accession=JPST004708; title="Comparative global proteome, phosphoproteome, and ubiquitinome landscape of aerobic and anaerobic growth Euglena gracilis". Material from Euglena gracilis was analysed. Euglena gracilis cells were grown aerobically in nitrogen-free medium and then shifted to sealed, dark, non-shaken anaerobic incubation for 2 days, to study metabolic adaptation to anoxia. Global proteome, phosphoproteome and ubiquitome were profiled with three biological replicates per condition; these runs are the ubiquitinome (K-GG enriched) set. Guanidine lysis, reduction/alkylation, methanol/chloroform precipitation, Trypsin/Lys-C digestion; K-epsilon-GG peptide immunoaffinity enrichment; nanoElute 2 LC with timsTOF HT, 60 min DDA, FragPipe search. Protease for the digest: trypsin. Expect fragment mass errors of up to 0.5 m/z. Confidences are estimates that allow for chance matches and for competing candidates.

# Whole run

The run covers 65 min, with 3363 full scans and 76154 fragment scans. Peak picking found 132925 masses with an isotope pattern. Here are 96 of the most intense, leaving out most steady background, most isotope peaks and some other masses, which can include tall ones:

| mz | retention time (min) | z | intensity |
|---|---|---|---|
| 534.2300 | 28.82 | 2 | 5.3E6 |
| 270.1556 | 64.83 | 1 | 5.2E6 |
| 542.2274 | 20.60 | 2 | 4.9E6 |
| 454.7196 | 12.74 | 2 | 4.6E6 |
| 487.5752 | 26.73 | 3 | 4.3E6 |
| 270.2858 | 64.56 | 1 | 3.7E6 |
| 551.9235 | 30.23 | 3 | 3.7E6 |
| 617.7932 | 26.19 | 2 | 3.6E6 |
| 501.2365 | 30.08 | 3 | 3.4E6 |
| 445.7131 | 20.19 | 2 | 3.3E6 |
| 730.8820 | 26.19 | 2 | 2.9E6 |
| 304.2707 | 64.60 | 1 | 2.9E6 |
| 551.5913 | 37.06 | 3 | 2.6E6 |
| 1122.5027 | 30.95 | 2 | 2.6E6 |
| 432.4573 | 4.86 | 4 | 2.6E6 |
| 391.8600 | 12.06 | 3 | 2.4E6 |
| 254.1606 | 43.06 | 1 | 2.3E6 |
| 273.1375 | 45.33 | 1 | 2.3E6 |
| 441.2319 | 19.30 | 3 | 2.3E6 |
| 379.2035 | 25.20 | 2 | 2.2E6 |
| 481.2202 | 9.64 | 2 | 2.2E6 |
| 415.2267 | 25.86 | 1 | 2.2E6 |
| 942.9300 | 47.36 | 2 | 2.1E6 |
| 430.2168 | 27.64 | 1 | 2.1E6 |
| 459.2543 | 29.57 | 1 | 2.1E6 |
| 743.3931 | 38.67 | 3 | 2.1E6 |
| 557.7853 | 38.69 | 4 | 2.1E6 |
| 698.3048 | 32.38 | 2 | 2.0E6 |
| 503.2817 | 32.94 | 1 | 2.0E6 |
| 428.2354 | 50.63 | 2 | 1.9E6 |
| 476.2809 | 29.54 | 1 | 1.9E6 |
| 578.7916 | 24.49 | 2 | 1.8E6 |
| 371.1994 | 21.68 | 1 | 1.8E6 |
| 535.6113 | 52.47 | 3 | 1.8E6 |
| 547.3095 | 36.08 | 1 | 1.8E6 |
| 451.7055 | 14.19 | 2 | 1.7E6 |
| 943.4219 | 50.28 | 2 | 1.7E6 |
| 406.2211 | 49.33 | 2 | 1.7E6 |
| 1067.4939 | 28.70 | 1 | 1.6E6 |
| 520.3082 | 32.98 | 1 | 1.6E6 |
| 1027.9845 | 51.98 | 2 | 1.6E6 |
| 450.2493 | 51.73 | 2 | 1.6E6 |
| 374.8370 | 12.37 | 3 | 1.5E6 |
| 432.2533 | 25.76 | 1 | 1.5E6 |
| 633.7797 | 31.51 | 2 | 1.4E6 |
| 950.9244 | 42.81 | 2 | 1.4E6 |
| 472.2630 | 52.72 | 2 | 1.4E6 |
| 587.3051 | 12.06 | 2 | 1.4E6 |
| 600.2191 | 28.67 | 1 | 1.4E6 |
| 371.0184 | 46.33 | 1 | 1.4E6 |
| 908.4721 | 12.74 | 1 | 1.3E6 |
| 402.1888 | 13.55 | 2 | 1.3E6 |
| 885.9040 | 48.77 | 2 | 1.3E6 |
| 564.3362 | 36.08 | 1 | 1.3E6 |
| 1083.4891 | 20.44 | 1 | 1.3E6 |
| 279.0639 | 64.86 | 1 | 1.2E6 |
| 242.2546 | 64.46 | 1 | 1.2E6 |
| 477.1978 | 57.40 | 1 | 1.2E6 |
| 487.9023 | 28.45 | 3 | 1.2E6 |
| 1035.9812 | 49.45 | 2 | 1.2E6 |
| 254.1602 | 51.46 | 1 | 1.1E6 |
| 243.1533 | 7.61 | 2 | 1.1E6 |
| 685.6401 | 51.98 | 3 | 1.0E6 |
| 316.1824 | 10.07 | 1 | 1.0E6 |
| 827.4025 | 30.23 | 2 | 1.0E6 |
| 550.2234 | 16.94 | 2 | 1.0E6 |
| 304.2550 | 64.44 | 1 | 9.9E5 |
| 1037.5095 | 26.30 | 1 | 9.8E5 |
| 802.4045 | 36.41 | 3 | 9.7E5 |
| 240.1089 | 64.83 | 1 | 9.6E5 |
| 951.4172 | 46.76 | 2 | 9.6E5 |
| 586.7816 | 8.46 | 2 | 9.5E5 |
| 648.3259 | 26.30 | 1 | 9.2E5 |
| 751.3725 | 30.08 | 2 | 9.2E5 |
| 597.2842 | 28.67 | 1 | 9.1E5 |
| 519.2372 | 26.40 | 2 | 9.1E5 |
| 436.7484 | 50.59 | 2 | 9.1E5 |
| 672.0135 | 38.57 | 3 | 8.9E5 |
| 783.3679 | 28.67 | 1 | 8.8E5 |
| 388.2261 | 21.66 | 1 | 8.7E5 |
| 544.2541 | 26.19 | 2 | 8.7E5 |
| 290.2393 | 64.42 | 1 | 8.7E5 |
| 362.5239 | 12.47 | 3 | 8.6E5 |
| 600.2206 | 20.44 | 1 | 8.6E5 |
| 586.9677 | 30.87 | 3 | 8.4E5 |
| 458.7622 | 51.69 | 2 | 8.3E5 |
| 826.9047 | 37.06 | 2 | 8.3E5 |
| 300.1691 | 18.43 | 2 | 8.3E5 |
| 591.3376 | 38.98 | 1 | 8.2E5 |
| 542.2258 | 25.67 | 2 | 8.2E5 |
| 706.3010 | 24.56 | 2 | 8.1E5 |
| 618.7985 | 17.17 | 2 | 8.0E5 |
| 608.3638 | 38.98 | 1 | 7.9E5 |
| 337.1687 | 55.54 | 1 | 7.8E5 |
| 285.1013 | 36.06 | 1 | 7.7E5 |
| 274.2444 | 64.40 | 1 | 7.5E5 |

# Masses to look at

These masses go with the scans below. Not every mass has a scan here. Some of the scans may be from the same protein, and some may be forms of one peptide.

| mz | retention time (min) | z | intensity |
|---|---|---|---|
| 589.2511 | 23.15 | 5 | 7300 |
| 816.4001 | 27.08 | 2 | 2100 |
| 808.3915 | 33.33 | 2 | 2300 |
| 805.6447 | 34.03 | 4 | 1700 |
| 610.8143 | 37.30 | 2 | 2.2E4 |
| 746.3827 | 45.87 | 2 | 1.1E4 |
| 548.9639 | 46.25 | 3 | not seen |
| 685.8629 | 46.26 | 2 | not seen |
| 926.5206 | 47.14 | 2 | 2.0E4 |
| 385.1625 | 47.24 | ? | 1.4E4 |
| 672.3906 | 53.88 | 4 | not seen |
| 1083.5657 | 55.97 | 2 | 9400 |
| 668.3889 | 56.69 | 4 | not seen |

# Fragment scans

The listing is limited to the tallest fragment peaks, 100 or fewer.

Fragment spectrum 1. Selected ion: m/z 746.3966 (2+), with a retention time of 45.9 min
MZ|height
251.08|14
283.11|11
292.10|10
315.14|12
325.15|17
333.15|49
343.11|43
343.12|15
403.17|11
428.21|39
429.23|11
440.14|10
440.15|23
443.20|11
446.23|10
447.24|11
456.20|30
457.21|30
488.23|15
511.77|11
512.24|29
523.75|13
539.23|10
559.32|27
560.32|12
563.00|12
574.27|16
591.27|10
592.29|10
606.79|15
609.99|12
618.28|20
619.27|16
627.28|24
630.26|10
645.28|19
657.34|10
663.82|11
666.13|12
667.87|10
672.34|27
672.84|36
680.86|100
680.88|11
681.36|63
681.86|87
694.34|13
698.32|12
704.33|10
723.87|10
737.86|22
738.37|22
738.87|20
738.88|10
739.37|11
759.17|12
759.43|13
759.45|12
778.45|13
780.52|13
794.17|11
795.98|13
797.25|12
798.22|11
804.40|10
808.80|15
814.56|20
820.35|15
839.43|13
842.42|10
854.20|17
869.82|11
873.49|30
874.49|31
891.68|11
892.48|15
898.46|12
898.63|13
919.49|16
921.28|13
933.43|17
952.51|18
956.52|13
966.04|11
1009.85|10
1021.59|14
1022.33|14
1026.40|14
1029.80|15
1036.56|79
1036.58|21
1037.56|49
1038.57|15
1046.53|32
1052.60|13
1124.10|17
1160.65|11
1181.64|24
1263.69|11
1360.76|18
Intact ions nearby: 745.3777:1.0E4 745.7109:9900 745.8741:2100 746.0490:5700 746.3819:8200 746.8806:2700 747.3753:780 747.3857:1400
Possible identities:
1. MPNIYNSLLIEGK [0.99]
Source protein: ATP synthase subunit beta, chloroplastic (atpB, P31476, Euglena gracilis)
Identified fragments:
ion	m/z
a3 or y3-H2O	315.14
b3-H2O	325.15
y3	333.15
b3	343.11
y4	446.23
b4	456.20
y5	559.32
y5 13C	560.32
a5	591.27
b5	619.27
y6	672.34
y12 2+	680.86
y7	759.43
b7	820.35
y8	873.49
b8	933.43
y9	1036.56
b9	1046.53
y11	1263.69
y12	1360.76

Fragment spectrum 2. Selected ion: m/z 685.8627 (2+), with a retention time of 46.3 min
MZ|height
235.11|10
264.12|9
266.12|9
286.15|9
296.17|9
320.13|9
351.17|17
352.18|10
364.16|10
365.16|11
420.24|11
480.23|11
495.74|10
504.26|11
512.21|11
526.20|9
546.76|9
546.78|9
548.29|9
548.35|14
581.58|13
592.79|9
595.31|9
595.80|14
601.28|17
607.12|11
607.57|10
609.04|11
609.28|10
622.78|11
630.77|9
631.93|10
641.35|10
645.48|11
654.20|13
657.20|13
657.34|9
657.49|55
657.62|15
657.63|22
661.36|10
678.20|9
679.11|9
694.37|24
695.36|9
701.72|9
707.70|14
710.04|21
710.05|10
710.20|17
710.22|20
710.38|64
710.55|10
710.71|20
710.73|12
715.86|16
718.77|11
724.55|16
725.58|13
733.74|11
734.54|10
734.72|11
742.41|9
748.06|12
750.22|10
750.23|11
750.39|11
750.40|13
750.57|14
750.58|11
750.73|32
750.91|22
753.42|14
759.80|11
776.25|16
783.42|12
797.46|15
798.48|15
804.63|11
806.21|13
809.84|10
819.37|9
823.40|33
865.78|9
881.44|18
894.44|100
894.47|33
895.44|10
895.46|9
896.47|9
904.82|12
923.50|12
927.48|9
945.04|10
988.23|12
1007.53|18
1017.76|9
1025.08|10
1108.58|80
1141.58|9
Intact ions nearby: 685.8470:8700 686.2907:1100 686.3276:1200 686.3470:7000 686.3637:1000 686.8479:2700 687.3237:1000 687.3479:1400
Possible identities:
1. YVTLAETIEGFK [0.99]
Source protein: ATP synthase subunit beta, chloroplastic (atpB, P31476, Euglena gracilis)
Identified fragments:
ion	m/z
a2	235.11
y3	351.17
b3	364.16
y4	480.23
b5	548.35
y6	694.37
y6 13C	695.36
y7	823.40
y8	894.44
y9	1007.53
y10	1108.58

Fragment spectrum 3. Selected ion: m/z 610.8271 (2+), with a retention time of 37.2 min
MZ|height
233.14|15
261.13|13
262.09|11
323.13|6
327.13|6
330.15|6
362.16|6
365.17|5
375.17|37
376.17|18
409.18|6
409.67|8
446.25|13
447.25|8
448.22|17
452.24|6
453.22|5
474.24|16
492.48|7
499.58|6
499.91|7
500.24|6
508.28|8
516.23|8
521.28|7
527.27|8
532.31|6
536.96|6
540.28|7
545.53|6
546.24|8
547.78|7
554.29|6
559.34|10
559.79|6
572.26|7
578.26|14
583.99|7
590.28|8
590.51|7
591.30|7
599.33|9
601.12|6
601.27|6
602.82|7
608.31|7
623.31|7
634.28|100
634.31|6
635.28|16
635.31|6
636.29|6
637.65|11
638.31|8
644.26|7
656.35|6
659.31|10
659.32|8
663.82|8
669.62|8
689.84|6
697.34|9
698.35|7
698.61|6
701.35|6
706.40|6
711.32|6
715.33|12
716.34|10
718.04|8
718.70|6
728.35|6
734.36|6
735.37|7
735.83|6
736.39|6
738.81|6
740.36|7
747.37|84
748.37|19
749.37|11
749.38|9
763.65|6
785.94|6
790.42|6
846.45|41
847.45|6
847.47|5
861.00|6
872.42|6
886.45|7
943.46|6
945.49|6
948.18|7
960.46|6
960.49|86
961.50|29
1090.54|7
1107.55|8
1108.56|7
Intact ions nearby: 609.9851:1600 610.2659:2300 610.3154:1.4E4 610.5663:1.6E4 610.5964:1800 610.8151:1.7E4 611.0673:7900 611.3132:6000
Possible identities:
1. IFNVLGESVDK [0.99]
Source protein: ATP synthase subunit beta, chloroplastic (atpB, P31476, Euglena gracilis)
Identified fragments:
ion	m/z
a2	233.14
b2	261.13
y2	262.09
b3	375.17
a4	446.25
y4	448.22
b4	474.24
a5 or y5-H2O	559.34
y6	634.28
b6	644.26
y7	747.37
y7 13C	748.37
y8	846.45
y8 13C	847.45
y9-NH3	943.46
y9	960.49
y9 13C	961.50
y10-NH3	1090.54
y10	1107.55
y10 13C	1108.56

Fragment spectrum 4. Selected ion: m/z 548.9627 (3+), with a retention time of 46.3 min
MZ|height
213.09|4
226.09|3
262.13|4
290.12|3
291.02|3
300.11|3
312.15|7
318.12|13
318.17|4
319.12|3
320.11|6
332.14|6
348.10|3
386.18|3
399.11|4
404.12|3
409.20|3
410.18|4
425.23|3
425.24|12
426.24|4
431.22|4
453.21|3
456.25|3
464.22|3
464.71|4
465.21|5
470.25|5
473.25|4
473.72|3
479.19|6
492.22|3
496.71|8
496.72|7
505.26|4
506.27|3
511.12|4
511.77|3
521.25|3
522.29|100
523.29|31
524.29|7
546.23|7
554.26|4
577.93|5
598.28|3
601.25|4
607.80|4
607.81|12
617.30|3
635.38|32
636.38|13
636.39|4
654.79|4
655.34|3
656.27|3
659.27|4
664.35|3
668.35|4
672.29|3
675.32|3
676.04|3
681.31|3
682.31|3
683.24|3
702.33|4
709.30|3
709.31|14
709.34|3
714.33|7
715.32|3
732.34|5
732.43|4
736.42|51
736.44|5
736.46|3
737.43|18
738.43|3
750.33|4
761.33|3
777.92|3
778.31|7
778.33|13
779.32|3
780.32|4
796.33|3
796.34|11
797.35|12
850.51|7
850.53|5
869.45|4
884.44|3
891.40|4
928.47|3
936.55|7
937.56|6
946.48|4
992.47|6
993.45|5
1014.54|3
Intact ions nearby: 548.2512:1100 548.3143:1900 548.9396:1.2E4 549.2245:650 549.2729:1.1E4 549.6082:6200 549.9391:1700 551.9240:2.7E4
Possible identities:
1. M(+15.99)GLIDYSITLPIHR [0.99]
Source protein: ATP synthase subunit beta, chloroplastic (atpB, P31476, Euglena gracilis)
Identified fragments:
ion	m/z
a3	290.12
y2	312.15
b3	318.12
y3	425.24
y3 13C	426.24
b4	431.22
y4	522.29
y4 13C	523.29
b5	546.23
y10 2+	607.81
y5	635.38
y5 13C	636.38
b6	709.31
y6	736.42
b7-H2O	778.33
b7-H2O 13C	779.32
b7	796.34
y8	936.55

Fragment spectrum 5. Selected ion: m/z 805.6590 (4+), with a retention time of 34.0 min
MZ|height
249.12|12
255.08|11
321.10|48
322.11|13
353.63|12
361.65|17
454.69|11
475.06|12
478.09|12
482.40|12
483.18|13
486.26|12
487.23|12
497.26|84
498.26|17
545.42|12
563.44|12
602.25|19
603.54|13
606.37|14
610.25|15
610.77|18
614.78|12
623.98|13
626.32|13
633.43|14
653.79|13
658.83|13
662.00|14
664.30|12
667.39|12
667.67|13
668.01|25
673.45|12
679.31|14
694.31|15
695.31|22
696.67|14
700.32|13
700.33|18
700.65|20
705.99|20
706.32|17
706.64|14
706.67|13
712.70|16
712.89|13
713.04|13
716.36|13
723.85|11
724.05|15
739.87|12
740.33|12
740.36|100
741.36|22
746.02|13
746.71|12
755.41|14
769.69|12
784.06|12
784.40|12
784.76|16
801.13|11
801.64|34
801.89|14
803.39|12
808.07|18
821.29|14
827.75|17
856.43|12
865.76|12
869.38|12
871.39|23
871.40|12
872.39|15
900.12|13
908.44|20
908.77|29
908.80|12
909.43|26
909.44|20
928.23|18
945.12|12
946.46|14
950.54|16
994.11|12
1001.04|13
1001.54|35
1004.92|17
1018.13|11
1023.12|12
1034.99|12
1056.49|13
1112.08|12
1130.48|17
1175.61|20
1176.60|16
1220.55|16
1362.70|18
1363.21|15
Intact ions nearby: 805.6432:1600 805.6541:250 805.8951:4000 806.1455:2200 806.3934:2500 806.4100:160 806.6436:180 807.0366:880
Possible identities:
1. ESGVINDRNFKESKVALIYGQMNEPPGAR [0.99]
Source protein: ATP synthase subunit beta, chloroplastic (atpB, P31476, Euglena gracilis)
Identified fragments:
ion	m/z
b5	486.26
y5	497.26
y5 13C	498.26
y6	626.32
y7	740.36
y7 13C	741.36
y8 or b8	871.39
b18 2+	1001.54
y10	1056.49

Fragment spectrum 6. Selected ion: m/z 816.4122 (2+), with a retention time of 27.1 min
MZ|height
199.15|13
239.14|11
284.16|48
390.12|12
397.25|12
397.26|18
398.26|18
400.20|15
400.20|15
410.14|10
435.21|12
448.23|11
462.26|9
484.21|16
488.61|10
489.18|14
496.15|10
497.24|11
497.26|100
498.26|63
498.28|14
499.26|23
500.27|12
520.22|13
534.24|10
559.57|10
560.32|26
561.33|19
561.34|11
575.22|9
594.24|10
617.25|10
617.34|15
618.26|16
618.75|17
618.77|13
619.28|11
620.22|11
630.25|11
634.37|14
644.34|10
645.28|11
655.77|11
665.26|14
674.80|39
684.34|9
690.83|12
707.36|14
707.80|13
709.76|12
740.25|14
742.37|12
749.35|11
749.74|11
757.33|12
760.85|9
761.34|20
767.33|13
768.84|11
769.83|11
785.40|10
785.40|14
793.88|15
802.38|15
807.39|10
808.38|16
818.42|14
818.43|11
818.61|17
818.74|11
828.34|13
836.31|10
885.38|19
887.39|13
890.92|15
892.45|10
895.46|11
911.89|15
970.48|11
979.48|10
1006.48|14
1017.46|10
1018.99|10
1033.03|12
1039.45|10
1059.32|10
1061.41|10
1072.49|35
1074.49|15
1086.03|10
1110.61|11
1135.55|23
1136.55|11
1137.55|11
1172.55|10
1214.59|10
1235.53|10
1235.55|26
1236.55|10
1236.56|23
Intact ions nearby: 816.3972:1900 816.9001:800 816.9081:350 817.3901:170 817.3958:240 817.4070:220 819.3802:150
Possible identities:
1. VALIYGQM(+15.99)NEPPGAR [0.99]
Source protein: ATP synthase subunit beta, chloroplastic (atpB, P31476, Euglena gracilis)
Identified fragments:
ion	m/z
b3	284.16
b4	397.26
y4	400.20
y5	497.26
b5	560.32
b6	617.34
y11 2+	618.26
y12 2+	674.80
y7	740.25
parent-H2O 2+	807.39
y8	887.39
b8	892.45
b9	1006.48
y10	1072.49
b10	1135.55
b10 13C	1136.55
b11-H2O	1214.59
y11	1235.55
y11 13C	1236.55

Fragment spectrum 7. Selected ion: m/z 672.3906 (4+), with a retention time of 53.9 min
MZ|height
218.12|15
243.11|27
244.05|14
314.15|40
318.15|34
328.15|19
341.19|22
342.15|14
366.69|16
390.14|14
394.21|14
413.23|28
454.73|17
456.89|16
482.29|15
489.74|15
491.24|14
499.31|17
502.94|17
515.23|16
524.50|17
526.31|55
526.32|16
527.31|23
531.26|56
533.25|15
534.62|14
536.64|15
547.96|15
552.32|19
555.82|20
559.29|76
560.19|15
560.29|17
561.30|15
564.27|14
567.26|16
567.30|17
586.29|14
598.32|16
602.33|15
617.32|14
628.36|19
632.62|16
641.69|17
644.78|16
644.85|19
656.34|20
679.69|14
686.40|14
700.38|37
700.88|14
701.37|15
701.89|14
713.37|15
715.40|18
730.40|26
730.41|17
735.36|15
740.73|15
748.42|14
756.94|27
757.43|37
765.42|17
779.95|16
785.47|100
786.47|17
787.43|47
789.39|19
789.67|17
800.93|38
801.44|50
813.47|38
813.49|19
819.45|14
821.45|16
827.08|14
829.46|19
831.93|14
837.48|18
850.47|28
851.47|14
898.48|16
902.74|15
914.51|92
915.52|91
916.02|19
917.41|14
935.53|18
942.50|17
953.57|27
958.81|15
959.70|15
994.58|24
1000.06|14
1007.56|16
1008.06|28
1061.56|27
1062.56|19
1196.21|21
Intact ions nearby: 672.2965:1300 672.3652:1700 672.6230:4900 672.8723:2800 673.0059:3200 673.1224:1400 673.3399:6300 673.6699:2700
Possible identities:
1. GGKIGLFGGAGVGKTVLIM(+15.99)ELINNIAK [0.99]
Source protein: ATP synthase subunit beta, chloroplastic (atpB, P31476, Euglena gracilis)
Identified fragments:
ion	m/z
y2	218.12
b3	243.11
y3-NH3	314.15
b9 2+	394.21
b5	413.23
b6	526.31
y9 2+	531.26
y5	559.29
y5 13C	560.19
b7-NH3	656.34
b16 2+	700.38
b8-NH3	713.37
b8	730.40
b17 2+	757.43
y7	785.47
y7 13C	786.47
b9	787.43
b18 2+	813.47
b11-NH3	898.48
y8	914.51
y20 2+	1007.56
y9	1061.56
y9 13C	1062.56

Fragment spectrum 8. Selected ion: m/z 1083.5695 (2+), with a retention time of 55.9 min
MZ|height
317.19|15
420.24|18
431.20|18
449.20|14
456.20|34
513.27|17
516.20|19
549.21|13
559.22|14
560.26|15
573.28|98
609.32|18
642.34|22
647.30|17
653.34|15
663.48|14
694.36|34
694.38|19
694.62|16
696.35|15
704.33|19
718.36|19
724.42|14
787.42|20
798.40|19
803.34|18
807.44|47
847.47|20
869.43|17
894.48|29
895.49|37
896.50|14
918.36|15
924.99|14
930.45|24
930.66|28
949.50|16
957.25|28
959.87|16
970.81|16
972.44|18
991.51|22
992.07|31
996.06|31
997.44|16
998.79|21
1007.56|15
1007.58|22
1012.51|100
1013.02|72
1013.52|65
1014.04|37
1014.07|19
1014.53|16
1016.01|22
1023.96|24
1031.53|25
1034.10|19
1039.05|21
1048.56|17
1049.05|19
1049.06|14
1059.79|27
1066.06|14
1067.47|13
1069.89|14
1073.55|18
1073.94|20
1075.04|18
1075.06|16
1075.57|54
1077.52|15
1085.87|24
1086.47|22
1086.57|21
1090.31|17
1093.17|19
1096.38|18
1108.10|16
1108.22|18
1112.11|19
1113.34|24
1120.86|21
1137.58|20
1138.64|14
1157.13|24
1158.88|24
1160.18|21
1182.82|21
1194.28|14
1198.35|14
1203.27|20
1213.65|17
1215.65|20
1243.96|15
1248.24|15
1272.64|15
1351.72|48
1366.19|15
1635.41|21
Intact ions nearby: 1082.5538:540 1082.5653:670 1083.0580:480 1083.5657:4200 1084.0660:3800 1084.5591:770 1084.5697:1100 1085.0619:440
Possible identities:
1. AAPSFVELDTQLSIFETGIK [0.99]
Source protein: ATP synthase subunit beta, chloroplastic (atpB, P31476, Euglena gracilis)
Identified fragments:
ion	m/z
y3	317.19
b5-H2O	456.20
b6	573.28
y6	694.36
a8	787.42
y7	807.44
y8	894.48
b9	930.45
y9	1007.58
y18 2+	1012.51
b10	1031.53
b12	1272.64
y12	1351.72

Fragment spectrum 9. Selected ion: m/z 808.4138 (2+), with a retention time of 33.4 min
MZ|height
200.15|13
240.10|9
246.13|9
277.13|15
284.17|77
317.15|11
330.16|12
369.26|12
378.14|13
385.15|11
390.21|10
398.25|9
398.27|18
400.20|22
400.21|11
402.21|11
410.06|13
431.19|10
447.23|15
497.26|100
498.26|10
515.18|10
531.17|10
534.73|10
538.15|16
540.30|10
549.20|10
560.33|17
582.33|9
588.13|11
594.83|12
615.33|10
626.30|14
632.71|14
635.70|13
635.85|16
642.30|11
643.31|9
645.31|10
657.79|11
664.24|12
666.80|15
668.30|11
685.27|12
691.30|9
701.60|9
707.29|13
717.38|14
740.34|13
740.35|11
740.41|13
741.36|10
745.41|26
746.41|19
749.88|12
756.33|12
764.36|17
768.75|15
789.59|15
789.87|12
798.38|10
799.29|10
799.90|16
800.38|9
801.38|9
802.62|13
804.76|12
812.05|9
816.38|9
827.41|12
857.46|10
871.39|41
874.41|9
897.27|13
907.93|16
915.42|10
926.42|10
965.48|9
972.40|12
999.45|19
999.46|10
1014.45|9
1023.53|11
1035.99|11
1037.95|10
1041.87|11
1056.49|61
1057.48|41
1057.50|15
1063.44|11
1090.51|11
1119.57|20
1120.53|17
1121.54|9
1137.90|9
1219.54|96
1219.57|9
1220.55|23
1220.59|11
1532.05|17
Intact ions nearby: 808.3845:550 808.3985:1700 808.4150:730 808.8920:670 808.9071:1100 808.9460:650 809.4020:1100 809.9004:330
Relative to scan 6, the neutral mass is about 16.00 Da lighter. Shared peaks include scan 6's b3, b5, y4, y5 and y7. Moved by the same mass, divided by the ion's charge: that scan's b10 to 1119.57, y8 to 871.39, y10 to 1056.49, y11 to 1219.54, y12 2+ to 666.80.
Possible identities:
1. VALIYGQMNEPPGAR [0.99]
Source protein: ATP synthase subunit beta, chloroplastic (atpB, P31476, Euglena gracilis)
Identified fragments:
ion	m/z
y2	246.13
b3	284.17
a4	369.26
y4	400.20
y5	497.26
y5 13C	498.26
b5	560.33
y6	626.30
y12 2+	666.80
y7	740.34
b7	745.41
y8	871.39
b9-H2O	972.40
y9	999.45
y10	1056.49
y10 13C	1057.48
b10	1119.57
b10 13C	1120.53
y11	1219.54

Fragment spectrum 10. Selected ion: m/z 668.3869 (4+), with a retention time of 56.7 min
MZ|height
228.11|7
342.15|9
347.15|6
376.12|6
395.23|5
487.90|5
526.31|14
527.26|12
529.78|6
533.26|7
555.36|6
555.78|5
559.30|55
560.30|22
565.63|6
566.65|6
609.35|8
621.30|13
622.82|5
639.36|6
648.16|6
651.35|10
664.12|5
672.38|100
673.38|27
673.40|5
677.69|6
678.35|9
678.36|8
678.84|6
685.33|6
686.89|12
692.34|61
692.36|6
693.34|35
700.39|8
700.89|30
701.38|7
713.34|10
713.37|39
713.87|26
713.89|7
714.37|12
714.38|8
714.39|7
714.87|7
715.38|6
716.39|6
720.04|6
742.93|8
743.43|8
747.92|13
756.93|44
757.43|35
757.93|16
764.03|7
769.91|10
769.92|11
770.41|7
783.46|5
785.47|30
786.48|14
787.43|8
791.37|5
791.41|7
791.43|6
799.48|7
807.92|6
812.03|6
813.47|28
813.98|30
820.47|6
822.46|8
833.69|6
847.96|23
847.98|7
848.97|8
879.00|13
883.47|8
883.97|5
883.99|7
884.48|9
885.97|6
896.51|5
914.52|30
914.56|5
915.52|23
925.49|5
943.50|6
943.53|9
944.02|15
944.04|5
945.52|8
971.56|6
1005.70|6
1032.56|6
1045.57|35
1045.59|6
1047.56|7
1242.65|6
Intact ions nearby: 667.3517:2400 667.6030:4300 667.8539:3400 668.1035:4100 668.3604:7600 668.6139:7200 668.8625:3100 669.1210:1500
Compared with scan 7, the neutral mass is about 16.01 Da lighter. Recurring here: scan 7's b6, y5, y7 and y8. Moved by the same mass: scan 7's y9 to 1045.57.
Possible identities:
1. GGKIGLFGGAGVGKTVLIMELINNIAK [0.99]
Source protein: ATP synthase subunit beta, chloroplastic (atpB, P31476, Euglena gracilis)
Identified fragments:
ion	m/z
b5-H2O	395.23
b6	526.31
y5	559.30
y5 13C	560.30
b15 2+	651.35
y6	672.38
b16 2+	700.89
b8-NH3	713.37
b23 3+	742.93
b17 2+	756.93
b9-NH3	770.41
y7	785.47
y7 13C	786.48
b18 2+	813.98
b19 2+ or y16 2+	879.00
y8-H2O	896.51
y8	914.52
b20 2+	944.02
y9	1045.57

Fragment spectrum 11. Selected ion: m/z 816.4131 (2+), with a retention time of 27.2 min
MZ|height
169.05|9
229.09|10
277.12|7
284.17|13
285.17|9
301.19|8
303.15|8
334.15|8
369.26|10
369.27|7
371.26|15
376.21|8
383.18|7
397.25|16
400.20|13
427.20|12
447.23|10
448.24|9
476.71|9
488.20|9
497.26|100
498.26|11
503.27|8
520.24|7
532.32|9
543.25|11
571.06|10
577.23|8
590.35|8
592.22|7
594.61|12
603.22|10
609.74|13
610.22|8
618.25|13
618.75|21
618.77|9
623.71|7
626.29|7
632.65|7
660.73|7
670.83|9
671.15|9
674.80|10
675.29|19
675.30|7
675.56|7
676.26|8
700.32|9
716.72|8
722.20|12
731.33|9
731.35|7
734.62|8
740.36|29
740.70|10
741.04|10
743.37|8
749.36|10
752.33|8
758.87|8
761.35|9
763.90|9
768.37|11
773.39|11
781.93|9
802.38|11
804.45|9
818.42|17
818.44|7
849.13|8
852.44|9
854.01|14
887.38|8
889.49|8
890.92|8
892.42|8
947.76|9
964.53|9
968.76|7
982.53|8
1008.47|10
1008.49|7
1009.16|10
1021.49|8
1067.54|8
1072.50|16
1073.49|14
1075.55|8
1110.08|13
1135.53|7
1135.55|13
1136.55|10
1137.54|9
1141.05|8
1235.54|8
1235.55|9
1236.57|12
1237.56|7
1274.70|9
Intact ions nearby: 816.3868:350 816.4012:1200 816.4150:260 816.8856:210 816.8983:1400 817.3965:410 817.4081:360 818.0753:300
The same precursor as scan 6 and at about the same time. Shared peaks include scan 6's y4, y5, y7, y8, y10, y11, y11 2+ and y12 2+.
Possible identities:
1. VALIYGQM(+15.99)NEPPGAR [0.99]
Source protein: ATP synthase subunit beta, chloroplastic (atpB, P31476, Euglena gracilis)
Identified fragments:
ion	m/z
y2-NH3	229.09
b3	284.17
y3	303.15
a4	369.26
y4-NH3	383.18
b4	397.25
y4	400.20
y5	497.26
y5 13C	498.26
a5	532.32
y11 2+	618.25
y6	626.29
y12 2+	674.80
y13 2+	731.33
y7	740.36
y8	887.38
b8	892.42
y10	1072.50
y10 13C	1073.49
b10	1135.55
b10 13C	1136.55
y11	1235.55

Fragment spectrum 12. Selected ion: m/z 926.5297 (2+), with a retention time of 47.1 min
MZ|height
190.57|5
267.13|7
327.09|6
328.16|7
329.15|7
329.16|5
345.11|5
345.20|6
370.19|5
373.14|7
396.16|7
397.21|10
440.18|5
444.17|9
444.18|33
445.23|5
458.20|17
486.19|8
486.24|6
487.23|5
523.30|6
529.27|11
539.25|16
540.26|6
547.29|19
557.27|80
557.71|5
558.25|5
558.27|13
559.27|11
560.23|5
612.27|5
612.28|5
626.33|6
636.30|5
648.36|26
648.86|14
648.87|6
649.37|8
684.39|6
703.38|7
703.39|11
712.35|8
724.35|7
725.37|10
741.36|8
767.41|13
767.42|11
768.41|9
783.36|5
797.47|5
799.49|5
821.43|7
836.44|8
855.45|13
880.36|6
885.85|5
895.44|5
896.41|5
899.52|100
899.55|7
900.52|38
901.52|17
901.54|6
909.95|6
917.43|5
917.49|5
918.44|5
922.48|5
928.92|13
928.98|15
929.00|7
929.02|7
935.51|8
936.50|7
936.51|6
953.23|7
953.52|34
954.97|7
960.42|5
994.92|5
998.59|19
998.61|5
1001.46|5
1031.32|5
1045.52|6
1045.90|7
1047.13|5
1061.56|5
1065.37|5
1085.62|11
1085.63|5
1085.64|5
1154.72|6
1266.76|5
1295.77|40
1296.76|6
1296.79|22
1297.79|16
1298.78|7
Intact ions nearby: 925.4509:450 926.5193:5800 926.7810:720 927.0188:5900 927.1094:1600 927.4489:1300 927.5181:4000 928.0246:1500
Possible identities:
1. VIDTGAPLSVPVGVTTLGR [0.99]
Source protein: ATP synthase subunit beta, chloroplastic (atpB, P31476, Euglena gracilis)
Identified fragments:
ion	m/z
y3	345.20
a5	458.20
b5	486.19
a6 or y5-H2O	529.27
b6-H2O	539.25
y5	547.29
b6	557.27
a7	626.33
b7-H2O	636.30
y13 2+	648.36
y7	703.39
b8	767.41
b9-H2O	836.44
y9	899.52
b10-H2O	935.51
b10	953.52
y10	998.59
y11	1085.62
y13	1295.77
y13 13C	1296.76

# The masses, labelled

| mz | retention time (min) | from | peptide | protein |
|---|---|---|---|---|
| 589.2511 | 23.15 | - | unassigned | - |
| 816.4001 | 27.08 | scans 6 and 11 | VALIYGQM(+15.99)NEPPGAR | atpB |
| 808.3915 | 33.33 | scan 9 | VALIYGQMNEPPGAR | atpB |
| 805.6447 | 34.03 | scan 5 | ESGVINDRNFKESKVALIYGQMNEPPGAR | atpB |
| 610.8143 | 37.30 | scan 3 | IFNVLGESVDK | atpB |
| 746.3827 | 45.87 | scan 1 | MPNIYNSLLIEGK | atpB |
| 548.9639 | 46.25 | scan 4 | M(+15.99)GLIDYSITLPIHR | atpB |
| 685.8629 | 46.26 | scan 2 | YVTLAETIEGFK | atpB |
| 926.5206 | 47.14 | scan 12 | VIDTGAPLSVPVGVTTLGR | atpB |
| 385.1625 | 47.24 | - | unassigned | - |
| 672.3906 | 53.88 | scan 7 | GGKIGLFGGAGVGKTVLIM(+15.99)ELINNIAK | atpB |
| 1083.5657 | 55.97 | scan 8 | AAPSFVELDTQLSIFETGIK | atpB |
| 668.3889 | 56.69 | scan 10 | GGKIGLFGGAGVGKTVLIMELINNIAK | atpB |

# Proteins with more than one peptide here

- Scans 1, 2, 3, 4, 5, 6, 7, 8, 9, 10, 11 and 12: 9 peptides of ATP synthase subunit beta, chloroplastic (atpB, P31476, Euglena gracilis). These scans cover residues 29-41, 80-143, 154-180, 207-235 and 437-448 of its 480 residues.